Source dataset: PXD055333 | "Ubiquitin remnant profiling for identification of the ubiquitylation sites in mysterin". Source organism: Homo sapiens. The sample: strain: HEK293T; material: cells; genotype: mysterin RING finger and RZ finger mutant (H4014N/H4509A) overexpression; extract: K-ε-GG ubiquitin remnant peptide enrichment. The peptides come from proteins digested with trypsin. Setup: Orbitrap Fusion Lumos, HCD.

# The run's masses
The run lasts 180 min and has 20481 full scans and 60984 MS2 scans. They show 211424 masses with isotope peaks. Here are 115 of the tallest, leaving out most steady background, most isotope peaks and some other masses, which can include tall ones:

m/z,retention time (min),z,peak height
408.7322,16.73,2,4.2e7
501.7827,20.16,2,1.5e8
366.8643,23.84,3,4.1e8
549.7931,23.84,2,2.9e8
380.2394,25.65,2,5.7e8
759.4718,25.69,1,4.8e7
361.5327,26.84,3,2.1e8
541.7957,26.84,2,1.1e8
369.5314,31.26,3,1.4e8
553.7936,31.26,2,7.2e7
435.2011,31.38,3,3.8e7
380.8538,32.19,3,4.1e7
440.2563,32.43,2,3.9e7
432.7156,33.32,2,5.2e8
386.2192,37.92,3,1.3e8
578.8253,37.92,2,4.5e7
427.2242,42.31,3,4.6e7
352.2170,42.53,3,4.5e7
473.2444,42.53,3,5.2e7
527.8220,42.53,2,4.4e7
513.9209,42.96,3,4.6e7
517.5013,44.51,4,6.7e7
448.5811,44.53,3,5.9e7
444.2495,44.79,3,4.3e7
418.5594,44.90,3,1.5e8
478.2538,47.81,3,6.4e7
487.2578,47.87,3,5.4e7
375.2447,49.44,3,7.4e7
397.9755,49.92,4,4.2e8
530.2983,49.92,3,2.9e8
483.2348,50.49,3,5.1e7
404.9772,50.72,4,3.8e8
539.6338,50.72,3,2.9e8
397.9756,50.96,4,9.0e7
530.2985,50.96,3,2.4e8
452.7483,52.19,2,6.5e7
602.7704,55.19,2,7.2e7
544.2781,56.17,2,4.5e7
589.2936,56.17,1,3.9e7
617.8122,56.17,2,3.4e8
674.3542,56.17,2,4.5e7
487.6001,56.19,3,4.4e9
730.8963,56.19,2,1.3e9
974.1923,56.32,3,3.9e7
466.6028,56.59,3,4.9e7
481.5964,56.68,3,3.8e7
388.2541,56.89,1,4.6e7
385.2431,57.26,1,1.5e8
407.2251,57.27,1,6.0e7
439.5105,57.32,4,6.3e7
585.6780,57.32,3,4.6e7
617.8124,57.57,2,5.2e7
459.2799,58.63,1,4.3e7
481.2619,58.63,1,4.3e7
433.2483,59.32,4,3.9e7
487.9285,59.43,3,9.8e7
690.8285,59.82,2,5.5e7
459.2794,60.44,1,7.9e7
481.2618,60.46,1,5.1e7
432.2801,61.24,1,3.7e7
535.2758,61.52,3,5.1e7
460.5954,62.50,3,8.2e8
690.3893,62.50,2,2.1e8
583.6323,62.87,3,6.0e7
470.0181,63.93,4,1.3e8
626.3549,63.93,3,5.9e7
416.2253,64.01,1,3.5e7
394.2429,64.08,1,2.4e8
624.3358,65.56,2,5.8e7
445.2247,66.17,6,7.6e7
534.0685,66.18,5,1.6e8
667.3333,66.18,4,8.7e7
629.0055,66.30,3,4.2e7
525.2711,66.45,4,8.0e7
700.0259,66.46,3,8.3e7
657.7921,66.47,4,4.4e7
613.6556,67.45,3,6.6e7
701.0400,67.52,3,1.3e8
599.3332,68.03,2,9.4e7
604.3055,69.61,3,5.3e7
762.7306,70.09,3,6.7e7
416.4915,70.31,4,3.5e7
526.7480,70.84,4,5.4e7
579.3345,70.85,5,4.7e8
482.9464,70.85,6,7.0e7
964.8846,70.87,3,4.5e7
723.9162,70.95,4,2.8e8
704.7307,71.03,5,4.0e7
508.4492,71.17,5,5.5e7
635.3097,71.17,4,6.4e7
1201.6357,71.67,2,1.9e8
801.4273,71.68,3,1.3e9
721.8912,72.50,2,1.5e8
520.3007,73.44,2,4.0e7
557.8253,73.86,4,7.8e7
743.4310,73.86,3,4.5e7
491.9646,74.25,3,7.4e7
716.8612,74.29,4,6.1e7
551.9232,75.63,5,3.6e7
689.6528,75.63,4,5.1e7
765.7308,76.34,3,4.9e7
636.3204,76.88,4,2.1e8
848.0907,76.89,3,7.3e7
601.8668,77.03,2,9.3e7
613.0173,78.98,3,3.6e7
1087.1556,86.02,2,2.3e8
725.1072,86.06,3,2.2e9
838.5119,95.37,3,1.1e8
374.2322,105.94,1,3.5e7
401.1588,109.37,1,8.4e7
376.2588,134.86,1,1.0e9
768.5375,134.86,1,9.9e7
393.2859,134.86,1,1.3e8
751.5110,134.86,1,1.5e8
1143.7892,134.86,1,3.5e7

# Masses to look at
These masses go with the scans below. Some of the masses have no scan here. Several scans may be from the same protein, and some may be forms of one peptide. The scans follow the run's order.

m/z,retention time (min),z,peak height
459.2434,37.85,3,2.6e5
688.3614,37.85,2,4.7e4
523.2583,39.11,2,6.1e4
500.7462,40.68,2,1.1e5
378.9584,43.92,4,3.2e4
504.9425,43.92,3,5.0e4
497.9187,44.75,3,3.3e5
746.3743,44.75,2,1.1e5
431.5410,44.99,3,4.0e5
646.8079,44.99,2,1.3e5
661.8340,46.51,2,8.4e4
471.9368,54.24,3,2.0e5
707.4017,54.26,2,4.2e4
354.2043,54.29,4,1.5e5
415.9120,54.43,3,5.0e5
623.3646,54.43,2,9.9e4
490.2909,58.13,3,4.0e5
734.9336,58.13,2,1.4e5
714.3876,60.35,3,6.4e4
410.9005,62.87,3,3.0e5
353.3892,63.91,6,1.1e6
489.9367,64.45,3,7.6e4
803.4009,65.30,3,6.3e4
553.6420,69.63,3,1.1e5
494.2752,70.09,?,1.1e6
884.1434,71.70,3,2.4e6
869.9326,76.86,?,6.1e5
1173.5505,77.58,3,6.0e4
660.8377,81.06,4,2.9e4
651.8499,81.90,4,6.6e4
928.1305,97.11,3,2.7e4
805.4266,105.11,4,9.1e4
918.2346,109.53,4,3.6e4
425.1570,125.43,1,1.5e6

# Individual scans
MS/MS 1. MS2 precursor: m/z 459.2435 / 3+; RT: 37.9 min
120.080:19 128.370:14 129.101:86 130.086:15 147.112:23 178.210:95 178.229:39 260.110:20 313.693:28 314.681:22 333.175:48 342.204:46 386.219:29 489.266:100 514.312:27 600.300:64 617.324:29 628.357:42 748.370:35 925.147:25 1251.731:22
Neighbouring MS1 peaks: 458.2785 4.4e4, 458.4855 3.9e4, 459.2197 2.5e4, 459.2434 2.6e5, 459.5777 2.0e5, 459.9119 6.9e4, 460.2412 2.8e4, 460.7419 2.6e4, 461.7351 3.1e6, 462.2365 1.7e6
Labelled peaks: [(147.112, "y1"), (333.175, "y3"), (489.266, "y5"), (617.324, "y6"), (748.370, "y7"), (386.219, "b3"), (628.357, "b4"), (314.681, "b4++"), (129.101, "y1-H2O"), (130.086, "y1-NH3"), (600.300, "y6-NH3")]
Candidates, best first:
1) KAWK[+114.0429]MQGVGEK (98%)

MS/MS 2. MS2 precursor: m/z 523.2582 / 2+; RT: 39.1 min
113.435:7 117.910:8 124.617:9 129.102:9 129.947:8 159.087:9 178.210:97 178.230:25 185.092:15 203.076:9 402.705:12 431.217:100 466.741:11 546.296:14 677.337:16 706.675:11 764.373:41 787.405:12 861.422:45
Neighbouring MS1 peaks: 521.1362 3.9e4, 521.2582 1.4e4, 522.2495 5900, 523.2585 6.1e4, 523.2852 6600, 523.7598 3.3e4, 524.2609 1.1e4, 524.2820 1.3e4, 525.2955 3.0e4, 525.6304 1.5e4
Labelled peaks: [(546.296, "y3"), (677.337, "y4"), (764.373, "y5"), (861.422, "y6"), (431.217, "y6++"), (466.741, "y7++"), (185.092, "b2")]
Candidates, best first:
1) [+42.0106]-AAPSMK[+114.0429]ER (99%)

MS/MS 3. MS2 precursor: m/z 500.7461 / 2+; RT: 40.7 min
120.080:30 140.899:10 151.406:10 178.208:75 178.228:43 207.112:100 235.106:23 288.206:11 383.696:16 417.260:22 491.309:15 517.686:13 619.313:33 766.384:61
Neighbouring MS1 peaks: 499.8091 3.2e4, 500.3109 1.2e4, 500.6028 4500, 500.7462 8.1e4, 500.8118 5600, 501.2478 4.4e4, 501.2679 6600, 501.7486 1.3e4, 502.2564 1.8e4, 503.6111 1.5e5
Labelled peaks: [(417.260, "y2"), (619.313, "y4"), (766.384, "y5"), (383.696, "y5++"), (235.106, "b2"), (207.112, "a2"), (120.080, "immonium F")]
Candidates, best first:
1) SFFSDK[+114.0429]R (65%)
2) something else (35%)

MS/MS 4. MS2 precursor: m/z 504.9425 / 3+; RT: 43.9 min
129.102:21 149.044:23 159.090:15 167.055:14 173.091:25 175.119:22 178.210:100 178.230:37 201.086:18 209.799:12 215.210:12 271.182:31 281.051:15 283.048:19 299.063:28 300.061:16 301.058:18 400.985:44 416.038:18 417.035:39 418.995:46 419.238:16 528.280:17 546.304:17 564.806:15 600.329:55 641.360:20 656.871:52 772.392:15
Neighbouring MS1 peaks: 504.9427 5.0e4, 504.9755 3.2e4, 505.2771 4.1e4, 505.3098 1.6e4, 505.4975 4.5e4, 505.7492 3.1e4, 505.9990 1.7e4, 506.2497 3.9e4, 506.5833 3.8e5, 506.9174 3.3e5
Labelled peaks: [(175.119, "y1"), (271.182, "y4++"), (564.806, "y8++"), (600.329, "y9++"), (656.871, "y10++"), (201.086, "b2"), (173.091, "a2")]
Candidates, best first:
1) AELAK[+114.0429]ETDPLRR (90%)

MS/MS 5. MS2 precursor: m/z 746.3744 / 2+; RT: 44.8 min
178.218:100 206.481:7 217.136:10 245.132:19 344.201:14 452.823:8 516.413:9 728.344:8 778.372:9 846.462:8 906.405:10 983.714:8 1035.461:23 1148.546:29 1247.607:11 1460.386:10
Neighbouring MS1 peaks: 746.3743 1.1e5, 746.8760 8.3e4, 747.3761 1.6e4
Labelled peaks: [(778.372, "y5"), (906.405, "y6"), (1035.461, "y7"), (1148.546, "y8"), (1247.607, "y9"), (245.132, "b2"), (344.201, "b3"), (217.136, "a2")]
Candidates, best first:
1) MLVIEQC[+57.0215]K[+114.0429]NSR (99%)

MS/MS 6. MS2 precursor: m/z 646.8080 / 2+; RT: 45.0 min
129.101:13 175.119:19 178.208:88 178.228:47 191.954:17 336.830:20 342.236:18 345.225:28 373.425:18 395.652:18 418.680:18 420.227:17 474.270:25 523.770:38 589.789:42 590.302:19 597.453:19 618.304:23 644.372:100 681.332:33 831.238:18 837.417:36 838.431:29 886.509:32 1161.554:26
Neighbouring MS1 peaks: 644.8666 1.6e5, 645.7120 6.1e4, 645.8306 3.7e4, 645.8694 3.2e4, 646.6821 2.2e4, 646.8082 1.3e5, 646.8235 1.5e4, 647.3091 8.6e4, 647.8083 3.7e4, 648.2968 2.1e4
Labelled peaks: [(175.119, "y1"), (345.225, "y3"), (474.270, "y4"), (644.372, "y6"), (886.509, "y7"), (523.770, "y8++"), (1161.554, "y9")]
Candidates, best first:
1) MDC[+57.0215]K[+114.0429]GLEAVR (99%)

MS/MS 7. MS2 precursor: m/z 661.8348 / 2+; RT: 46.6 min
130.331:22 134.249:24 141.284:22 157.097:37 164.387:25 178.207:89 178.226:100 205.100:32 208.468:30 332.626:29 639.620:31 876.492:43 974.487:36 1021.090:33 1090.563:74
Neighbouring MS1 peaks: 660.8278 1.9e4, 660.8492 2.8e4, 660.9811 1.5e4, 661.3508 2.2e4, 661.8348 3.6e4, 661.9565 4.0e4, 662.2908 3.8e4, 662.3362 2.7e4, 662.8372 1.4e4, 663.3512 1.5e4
Labelled peaks: [(876.492, "y7"), (1090.563, "y9"), (205.100, "a2")]
Candidates, best first:
1) TMDVSK[+114.0429]LSAEK (45%)
2) TMDVSKLSAEK[+114.0429] (10%)
3) something else (45%)

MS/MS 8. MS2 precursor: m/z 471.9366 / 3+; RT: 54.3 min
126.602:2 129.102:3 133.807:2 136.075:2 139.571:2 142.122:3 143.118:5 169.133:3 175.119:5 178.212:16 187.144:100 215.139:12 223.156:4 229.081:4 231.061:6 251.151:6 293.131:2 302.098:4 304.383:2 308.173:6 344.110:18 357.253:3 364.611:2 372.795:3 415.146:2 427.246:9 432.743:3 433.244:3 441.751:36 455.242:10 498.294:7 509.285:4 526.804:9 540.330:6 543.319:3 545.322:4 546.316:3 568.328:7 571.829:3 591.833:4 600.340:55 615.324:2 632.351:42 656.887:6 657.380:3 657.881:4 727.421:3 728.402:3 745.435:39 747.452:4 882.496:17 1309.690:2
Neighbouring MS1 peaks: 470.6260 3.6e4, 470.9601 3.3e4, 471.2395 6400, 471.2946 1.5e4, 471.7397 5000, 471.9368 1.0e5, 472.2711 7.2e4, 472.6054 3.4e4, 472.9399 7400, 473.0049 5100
Labelled peaks: [(175.119, "y1"), (545.322, "y3"), (632.351, "y4"), (745.435, "y5"), (882.496, "y6"), (441.751, "y6++"), (498.294, "y7++"), (526.804, "y8++"), (600.340, "y9++"), (656.887, "y10++"), (215.139, "b2"), (615.324, "y4-NH3"), (727.421, "y5-H2O"), (728.402, "y5-NH3"), (432.743, "y6-H2O++"), (591.833, "y9-NH3++"), (187.144, "a2"), (223.156, "internal LH-CO"), (251.151, "internal LH"), (308.173, "internal GLH"), (455.242, "internal FGLH")]
Candidates, best first:
1) TLFGLHLSQK[+114.0429]R (99%)

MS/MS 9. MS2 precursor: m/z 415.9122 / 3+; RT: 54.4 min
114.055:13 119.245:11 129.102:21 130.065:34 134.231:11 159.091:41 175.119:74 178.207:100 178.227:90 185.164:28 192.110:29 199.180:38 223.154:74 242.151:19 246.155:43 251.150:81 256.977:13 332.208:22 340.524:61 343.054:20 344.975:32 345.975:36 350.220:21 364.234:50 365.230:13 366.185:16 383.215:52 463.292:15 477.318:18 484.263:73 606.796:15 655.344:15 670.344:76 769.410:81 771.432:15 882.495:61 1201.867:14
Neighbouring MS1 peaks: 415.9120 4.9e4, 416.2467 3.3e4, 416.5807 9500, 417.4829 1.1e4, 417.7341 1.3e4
Labelled peaks: [(175.119, "y1"), (246.155, "y2"), (383.215, "y3"), (192.110, "y3++"), (484.263, "y4"), (670.344, "y5"), (769.410, "y6"), (882.495, "y7"), (340.524, "y8+++"), (364.234, "b3"), (477.318, "b4"), (366.185, "y3-NH3"), (199.180, "a2"), (223.154, "internal LH-CO"), (251.150, "internal LH"), (350.220, "internal HLV"), (159.091, "immonium W")]
Candidates, best first:
1) LLHLVWTHAR (99%)

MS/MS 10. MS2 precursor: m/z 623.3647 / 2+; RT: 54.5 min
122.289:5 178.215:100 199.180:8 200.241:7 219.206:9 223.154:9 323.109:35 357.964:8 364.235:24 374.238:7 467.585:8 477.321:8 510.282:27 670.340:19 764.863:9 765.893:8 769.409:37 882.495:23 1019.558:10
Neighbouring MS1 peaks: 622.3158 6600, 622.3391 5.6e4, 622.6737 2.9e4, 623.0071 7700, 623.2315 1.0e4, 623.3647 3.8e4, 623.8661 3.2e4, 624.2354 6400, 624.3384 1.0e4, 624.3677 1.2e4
The same neutral mass as scan 9, in a different charge state and at about the same time. Shared peaks include scan 9's b3, b4, y5, y6 and y7.
Labelled peaks: [(670.340, "y5"), (769.409, "y6"), (882.495, "y7"), (1019.558, "y8"), (510.282, "y8++"), (364.235, "b3"), (477.321, "b4"), (199.180, "a2")]
Candidates, best first:
1) LLHLVWTHAR (90%)

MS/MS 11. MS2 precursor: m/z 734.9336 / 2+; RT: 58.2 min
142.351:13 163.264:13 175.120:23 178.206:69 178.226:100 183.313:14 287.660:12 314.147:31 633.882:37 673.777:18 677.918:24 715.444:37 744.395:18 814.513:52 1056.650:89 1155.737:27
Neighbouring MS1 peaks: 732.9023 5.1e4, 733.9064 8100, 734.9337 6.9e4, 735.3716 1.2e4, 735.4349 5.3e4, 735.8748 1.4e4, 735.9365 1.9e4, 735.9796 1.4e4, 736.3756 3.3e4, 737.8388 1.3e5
Labelled peaks: [(175.120, "y1"), (715.444, "y6"), (814.513, "y7"), (1056.650, "y8"), (1155.737, "y9"), (314.147, "b3"), (633.882, "y10-NH3++")]
Candidates, best first:
1) GQQVK[+114.0429]VVSQLLR (90%)

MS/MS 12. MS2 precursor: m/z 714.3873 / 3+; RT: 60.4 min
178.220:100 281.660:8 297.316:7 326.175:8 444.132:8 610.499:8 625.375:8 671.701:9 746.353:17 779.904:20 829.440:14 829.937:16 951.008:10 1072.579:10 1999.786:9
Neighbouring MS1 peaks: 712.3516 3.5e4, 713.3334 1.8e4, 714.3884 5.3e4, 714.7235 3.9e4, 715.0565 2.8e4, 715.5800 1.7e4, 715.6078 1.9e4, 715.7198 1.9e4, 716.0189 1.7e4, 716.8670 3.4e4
Labelled peaks: [(746.353, "y6"), (779.904, "y15++"), (829.440, "y16++"), (671.701, "y18+++"), (829.937, "y16++ 13C")]
Candidates, best first:
1) AGIK[+114.0429]VTVAGLAGKDPVQC[+57.0215]SR (60%)
2) something else (40%)

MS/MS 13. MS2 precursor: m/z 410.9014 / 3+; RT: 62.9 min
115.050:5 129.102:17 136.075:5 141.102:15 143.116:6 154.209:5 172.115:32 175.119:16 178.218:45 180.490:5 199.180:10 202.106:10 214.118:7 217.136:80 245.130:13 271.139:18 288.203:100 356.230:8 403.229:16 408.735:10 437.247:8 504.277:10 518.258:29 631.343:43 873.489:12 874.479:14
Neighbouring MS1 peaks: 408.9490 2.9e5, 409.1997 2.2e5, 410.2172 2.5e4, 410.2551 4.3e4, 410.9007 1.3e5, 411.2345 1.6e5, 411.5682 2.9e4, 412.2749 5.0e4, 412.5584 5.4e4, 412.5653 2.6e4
Labelled peaks: [(175.119, "y1"), (288.203, "y2"), (403.229, "y3"), (518.258, "y4"), (631.343, "y5"), (873.489, "y6"), (437.247, "y6++"), (245.130, "b2"), (217.136, "a2"), (356.230, "internal LK[+114.0429]")]
Candidates, best first:
1) MILK[+114.0429]IDDIR (99%)

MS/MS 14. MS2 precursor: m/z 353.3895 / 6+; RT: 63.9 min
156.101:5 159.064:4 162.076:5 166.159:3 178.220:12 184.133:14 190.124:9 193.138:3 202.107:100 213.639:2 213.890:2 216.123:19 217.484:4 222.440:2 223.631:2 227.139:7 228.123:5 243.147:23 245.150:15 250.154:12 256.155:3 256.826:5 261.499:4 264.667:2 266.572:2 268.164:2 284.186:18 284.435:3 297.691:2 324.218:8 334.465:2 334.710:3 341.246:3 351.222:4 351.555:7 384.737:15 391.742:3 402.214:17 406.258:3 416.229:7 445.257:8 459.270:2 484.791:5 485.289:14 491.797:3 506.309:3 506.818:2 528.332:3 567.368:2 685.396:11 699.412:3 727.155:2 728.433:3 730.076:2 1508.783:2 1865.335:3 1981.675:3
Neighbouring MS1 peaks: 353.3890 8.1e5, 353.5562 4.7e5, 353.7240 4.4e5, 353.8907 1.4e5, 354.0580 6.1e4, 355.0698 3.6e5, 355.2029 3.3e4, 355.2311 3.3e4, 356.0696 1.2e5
Labelled peaks: [(351.222, "y6++"), (391.742, "y7-H2O++"), (297.691, "b5-NH3++")]
Candidates, best first:
1) RPTKKPRTPRPVPRVTTK (55%)
2) something else (45%)

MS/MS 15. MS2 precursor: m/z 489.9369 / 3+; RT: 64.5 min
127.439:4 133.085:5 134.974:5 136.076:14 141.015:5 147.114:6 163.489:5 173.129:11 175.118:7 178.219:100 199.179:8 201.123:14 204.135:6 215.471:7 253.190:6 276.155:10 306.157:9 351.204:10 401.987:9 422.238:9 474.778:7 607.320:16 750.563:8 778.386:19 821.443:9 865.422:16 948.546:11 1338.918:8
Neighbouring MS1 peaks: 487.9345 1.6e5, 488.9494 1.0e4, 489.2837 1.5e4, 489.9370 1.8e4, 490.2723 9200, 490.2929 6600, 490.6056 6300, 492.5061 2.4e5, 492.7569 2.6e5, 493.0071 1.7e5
Labelled peaks: [(147.114, "y1"), (204.135, "y2"), (351.204, "y3"), (422.238, "y4"), (607.320, "y7"), (821.443, "y9"), (201.123, "b2"), (173.129, "a2")]
Candidates, best first:
1) LSFGK[+114.0429]TLGAGAFGK (99%)

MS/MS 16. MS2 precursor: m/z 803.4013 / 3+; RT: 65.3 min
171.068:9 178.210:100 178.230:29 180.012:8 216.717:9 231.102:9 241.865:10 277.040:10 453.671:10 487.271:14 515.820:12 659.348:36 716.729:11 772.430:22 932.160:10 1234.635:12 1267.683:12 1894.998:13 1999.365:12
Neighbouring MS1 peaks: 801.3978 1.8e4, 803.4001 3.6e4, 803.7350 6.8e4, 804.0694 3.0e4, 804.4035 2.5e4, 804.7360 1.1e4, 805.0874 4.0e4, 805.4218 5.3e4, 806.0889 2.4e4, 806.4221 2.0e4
Labelled peaks: [(487.271, "y5"), (659.348, "y7"), (772.430, "y8")]
Candidates, best first:
1) LNDGSQITYEK[+114.0429]C[+57.0215]LIATGGTPR (60%)
2) something else (40%)

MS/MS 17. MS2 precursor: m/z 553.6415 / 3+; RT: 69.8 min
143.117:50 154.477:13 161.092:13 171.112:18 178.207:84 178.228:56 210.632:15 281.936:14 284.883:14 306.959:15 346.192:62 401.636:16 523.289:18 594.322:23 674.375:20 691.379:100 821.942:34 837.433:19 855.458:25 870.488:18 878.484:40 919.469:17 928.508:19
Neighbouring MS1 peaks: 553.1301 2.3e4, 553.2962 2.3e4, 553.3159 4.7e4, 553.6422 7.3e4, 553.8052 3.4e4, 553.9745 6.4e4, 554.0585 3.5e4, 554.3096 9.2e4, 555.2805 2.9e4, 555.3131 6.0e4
Labelled peaks: [(523.289, "y5"), (594.322, "y6"), (691.379, "y7"), (346.192, "y7++"), (855.458, "b7")]
Candidates, best first:
1) ELK[+114.0429]EALGIPAAASFK (90%)

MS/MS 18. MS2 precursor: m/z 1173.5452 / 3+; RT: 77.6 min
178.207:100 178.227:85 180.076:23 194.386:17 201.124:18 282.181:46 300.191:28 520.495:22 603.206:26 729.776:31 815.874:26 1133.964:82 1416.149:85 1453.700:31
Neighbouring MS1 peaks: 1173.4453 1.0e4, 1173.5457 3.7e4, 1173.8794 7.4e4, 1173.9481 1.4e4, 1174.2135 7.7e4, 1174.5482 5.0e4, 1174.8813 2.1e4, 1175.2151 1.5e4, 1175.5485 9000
Labelled peaks: [(1453.700, "y12"), (1416.149, "y24++"), (201.124, "b2"), (300.191, "b3"), (282.181, "b3-H2O")]
Candidates, best first:
1) VTVVC[+57.0215]EPEDYVVVSTEMQSSESK[+114.0429]DTSLETR (60%)
2) something else (40%)

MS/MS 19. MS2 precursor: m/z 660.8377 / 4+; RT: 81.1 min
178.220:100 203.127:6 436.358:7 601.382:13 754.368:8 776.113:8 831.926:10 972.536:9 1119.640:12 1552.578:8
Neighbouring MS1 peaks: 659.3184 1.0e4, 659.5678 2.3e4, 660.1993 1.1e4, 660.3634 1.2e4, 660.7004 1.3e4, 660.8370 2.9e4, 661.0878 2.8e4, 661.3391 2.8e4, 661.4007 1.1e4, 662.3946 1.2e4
Labelled peaks: [(601.382, "y4"), (972.536, "y7"), (831.926, "y13++")]
Candidates, best first:
1) KHPNEIC[+57.0215]VPMSVEFEELLK[+114.0429]AR (60%)
2) something else (40%)

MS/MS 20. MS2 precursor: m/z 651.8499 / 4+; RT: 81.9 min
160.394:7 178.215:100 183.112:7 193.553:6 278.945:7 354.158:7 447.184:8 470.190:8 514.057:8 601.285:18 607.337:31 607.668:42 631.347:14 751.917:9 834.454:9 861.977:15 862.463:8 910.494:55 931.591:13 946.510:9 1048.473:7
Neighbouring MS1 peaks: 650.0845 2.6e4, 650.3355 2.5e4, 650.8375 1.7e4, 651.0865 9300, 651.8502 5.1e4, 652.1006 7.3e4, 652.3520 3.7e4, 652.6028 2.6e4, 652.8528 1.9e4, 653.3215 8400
Labelled peaks: [(931.591, "y7"), (751.917, "y12++"), (861.977, "y14++"), (910.494, "y15++"), (607.337, "y15+++"), (601.285, "b6"), (470.190, "b5-H2O"), (607.668, "y15+++ 13C")]
Candidates, best first:
1) EVSDGIIAPGYEEEALTILSKK[+114.0429]K (30%)
2) EVSDGIIAPGYEEEALTILSK[+114.0429]KK (25%)
3) something else (45%)

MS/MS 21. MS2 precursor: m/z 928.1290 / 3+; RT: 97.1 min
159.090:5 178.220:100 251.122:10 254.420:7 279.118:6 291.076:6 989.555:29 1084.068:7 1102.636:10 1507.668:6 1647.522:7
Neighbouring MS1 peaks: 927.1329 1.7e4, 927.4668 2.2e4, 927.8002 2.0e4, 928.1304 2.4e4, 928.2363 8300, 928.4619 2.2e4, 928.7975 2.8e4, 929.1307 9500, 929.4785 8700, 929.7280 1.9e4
Labelled peaks: [(989.555, "y8"), (1102.636, "y9"), (279.118, "b2"), (251.122, "a2"), (159.090, "immonium W")]
Candidates, best first:
1) FMVDTDIVGC[+57.0215]NWLELPAGK[+114.0429]YALR (60%)
2) something else (40%)

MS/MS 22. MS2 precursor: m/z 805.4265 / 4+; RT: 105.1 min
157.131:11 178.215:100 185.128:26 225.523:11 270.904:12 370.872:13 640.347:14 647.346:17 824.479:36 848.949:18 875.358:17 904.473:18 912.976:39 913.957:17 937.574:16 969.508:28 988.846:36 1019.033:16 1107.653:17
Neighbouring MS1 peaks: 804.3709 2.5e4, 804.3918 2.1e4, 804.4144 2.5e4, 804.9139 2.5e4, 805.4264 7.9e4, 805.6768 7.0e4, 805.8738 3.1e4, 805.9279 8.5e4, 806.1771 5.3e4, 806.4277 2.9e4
Labelled peaks: [(640.347, "y5"), (824.479, "y7"), (937.574, "y8"), (1107.653, "y10"), (912.976, "y16++"), (969.508, "y17++"), (1019.033, "y18++"), (185.128, "b2"), (157.131, "a2")]
Candidates, best first:
1) IAAPSGSAADK[+114.0429]VVIEAC[+57.0215]DELGIILAHTNLR (90%)

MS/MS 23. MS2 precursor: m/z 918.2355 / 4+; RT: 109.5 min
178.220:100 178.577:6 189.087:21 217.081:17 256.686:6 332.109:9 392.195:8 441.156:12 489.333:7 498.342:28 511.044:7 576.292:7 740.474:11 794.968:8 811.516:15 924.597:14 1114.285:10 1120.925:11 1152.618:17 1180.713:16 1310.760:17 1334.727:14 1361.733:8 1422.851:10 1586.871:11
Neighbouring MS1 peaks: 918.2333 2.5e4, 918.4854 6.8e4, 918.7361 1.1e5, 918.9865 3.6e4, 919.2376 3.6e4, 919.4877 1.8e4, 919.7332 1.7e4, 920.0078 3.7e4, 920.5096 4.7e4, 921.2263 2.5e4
Labelled peaks: [(498.342, "y4"), (740.474, "y5"), (811.516, "y6"), (924.597, "y7"), (1180.713, "y9"), (1422.851, "y11"), (217.081, "b2"), (332.109, "b3"), (189.087, "a2")]
Candidates, best first:
1) SEDPLFVLEHSLPIDTQYYLEQQLAK[+114.0429]PLLR (90%)

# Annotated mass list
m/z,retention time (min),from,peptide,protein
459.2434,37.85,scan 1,KAWK[+114.0429]MQGVGEK,USP22
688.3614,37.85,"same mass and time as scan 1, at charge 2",KAWK[+114.0429]MQGVGEK,USP22
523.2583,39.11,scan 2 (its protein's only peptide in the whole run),[+42.0106]-AAPSMK[+114.0429]ER,COA6 (rests on one peptide)
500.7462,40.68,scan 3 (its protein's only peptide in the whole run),SFFSDK[+114.0429]R (uncertain),"TMED7, if the peptide is right (rests on one peptide)"
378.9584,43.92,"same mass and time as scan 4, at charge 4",AELAK[+114.0429]ETDPLRR,POLD1
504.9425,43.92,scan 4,AELAK[+114.0429]ETDPLRR,POLD1
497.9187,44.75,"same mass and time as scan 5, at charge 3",MLVIEQC[+57.0215]K[+114.0429]NSR,CCT5
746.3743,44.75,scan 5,MLVIEQC[+57.0215]K[+114.0429]NSR,CCT5
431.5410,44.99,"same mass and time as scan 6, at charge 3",MDC[+57.0215]K[+114.0429]GLEAVR,POLD1
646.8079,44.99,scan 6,MDC[+57.0215]K[+114.0429]GLEAVR,POLD1
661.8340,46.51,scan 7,TMDVSK[+114.0429]LSAEK (only a guess),"PSMA4, if the peptide is right"
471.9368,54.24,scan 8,TLFGLHLSQK[+114.0429]R,ATIC
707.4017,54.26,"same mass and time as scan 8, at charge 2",TLFGLHLSQK[+114.0429]R,ATIC
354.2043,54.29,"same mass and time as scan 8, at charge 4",TLFGLHLSQK[+114.0429]R,ATIC
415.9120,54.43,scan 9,LLHLVWTHAR,USP22
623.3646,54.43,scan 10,LLHLVWTHAR,USP22
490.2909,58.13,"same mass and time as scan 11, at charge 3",GQQVK[+114.0429]VVSQLLR,POLD1
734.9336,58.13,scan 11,GQQVK[+114.0429]VVSQLLR,POLD1
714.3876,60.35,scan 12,AGIK[+114.0429]VTVAGLAGKDPVQC[+57.0215]SR (uncertain),"PARK7, if the peptide is right"
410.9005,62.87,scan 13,MILK[+114.0429]IDDIR,CCT5
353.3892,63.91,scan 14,RPTKKPRTPRPVPRVTTK (uncertain),"DAG1, if the peptide is right"
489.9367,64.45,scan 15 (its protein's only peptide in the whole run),LSFGK[+114.0429]TLGAGAFGK,KIT (rests on one peptide)
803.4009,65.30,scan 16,LNDGSQITYEK[+114.0429]C[+57.0215]LIATGGTPR (uncertain),"AIFM1, if the peptide is right"
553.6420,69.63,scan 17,ELK[+114.0429]EALGIPAAASFK,ATIC
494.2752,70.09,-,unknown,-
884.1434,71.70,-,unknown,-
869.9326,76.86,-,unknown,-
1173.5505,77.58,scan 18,VTVVC[+57.0215]EPEDYVVVSTEMQSSESK[+114.0429]DTSLETR (uncertain),"ATIC, if the peptide is right"
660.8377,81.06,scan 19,KHPNEIC[+57.0215]VPMSVEFEELLK[+114.0429]AR (uncertain),"SF3A3, if the peptide is right"
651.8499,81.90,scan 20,EVSDGIIAPGYEEEALTILSKK[+114.0429]K (only a guess),"ATIC, if the peptide is right"
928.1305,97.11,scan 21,FMVDTDIVGC[+57.0215]NWLELPAGK[+114.0429]YALR (uncertain),"POLD1, if the peptide is right"
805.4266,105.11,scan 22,IAAPSGSAADK[+114.0429]VVIEAC[+57.0215]DELGIILAHTNLR,ATIC
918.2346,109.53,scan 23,SEDPLFVLEHSLPIDTQYYLEQQLAK[+114.0429]PLLR,POLD1
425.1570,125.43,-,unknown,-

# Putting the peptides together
- Scans 1, 9 and 10: 2 peptides of Ubiquitin carboxyl-terminal hydrolase 22 (USP22, Q9UPT9). These scans cover residues 134-144 and 244-253 of its 525 residues.
- Scans 4, 6, 11 and 23: 4 peptides of DNA polymerase delta catalytic subunit (POLD1, P28340). These scans cover residues 550-561, 672-683, 824-833 and 939-968 of its 1107 residues. Scan 21 may belong here too.
- Scans 5 and 13: 2 peptides of T-complex protein 1 subunit epsilon (CCT5, P48643). These scans cover residues 371-381 and 526-534 of its 541 residues.
- Scans 8, 17 and 22: 3 peptides of Bifunctional purine biosynthesis protein ATIC (ATIC, P31939). These scans cover residues 252-266, 380-390 and 559-588 of its 592 residues. Scans 18 and 20 may belong here too.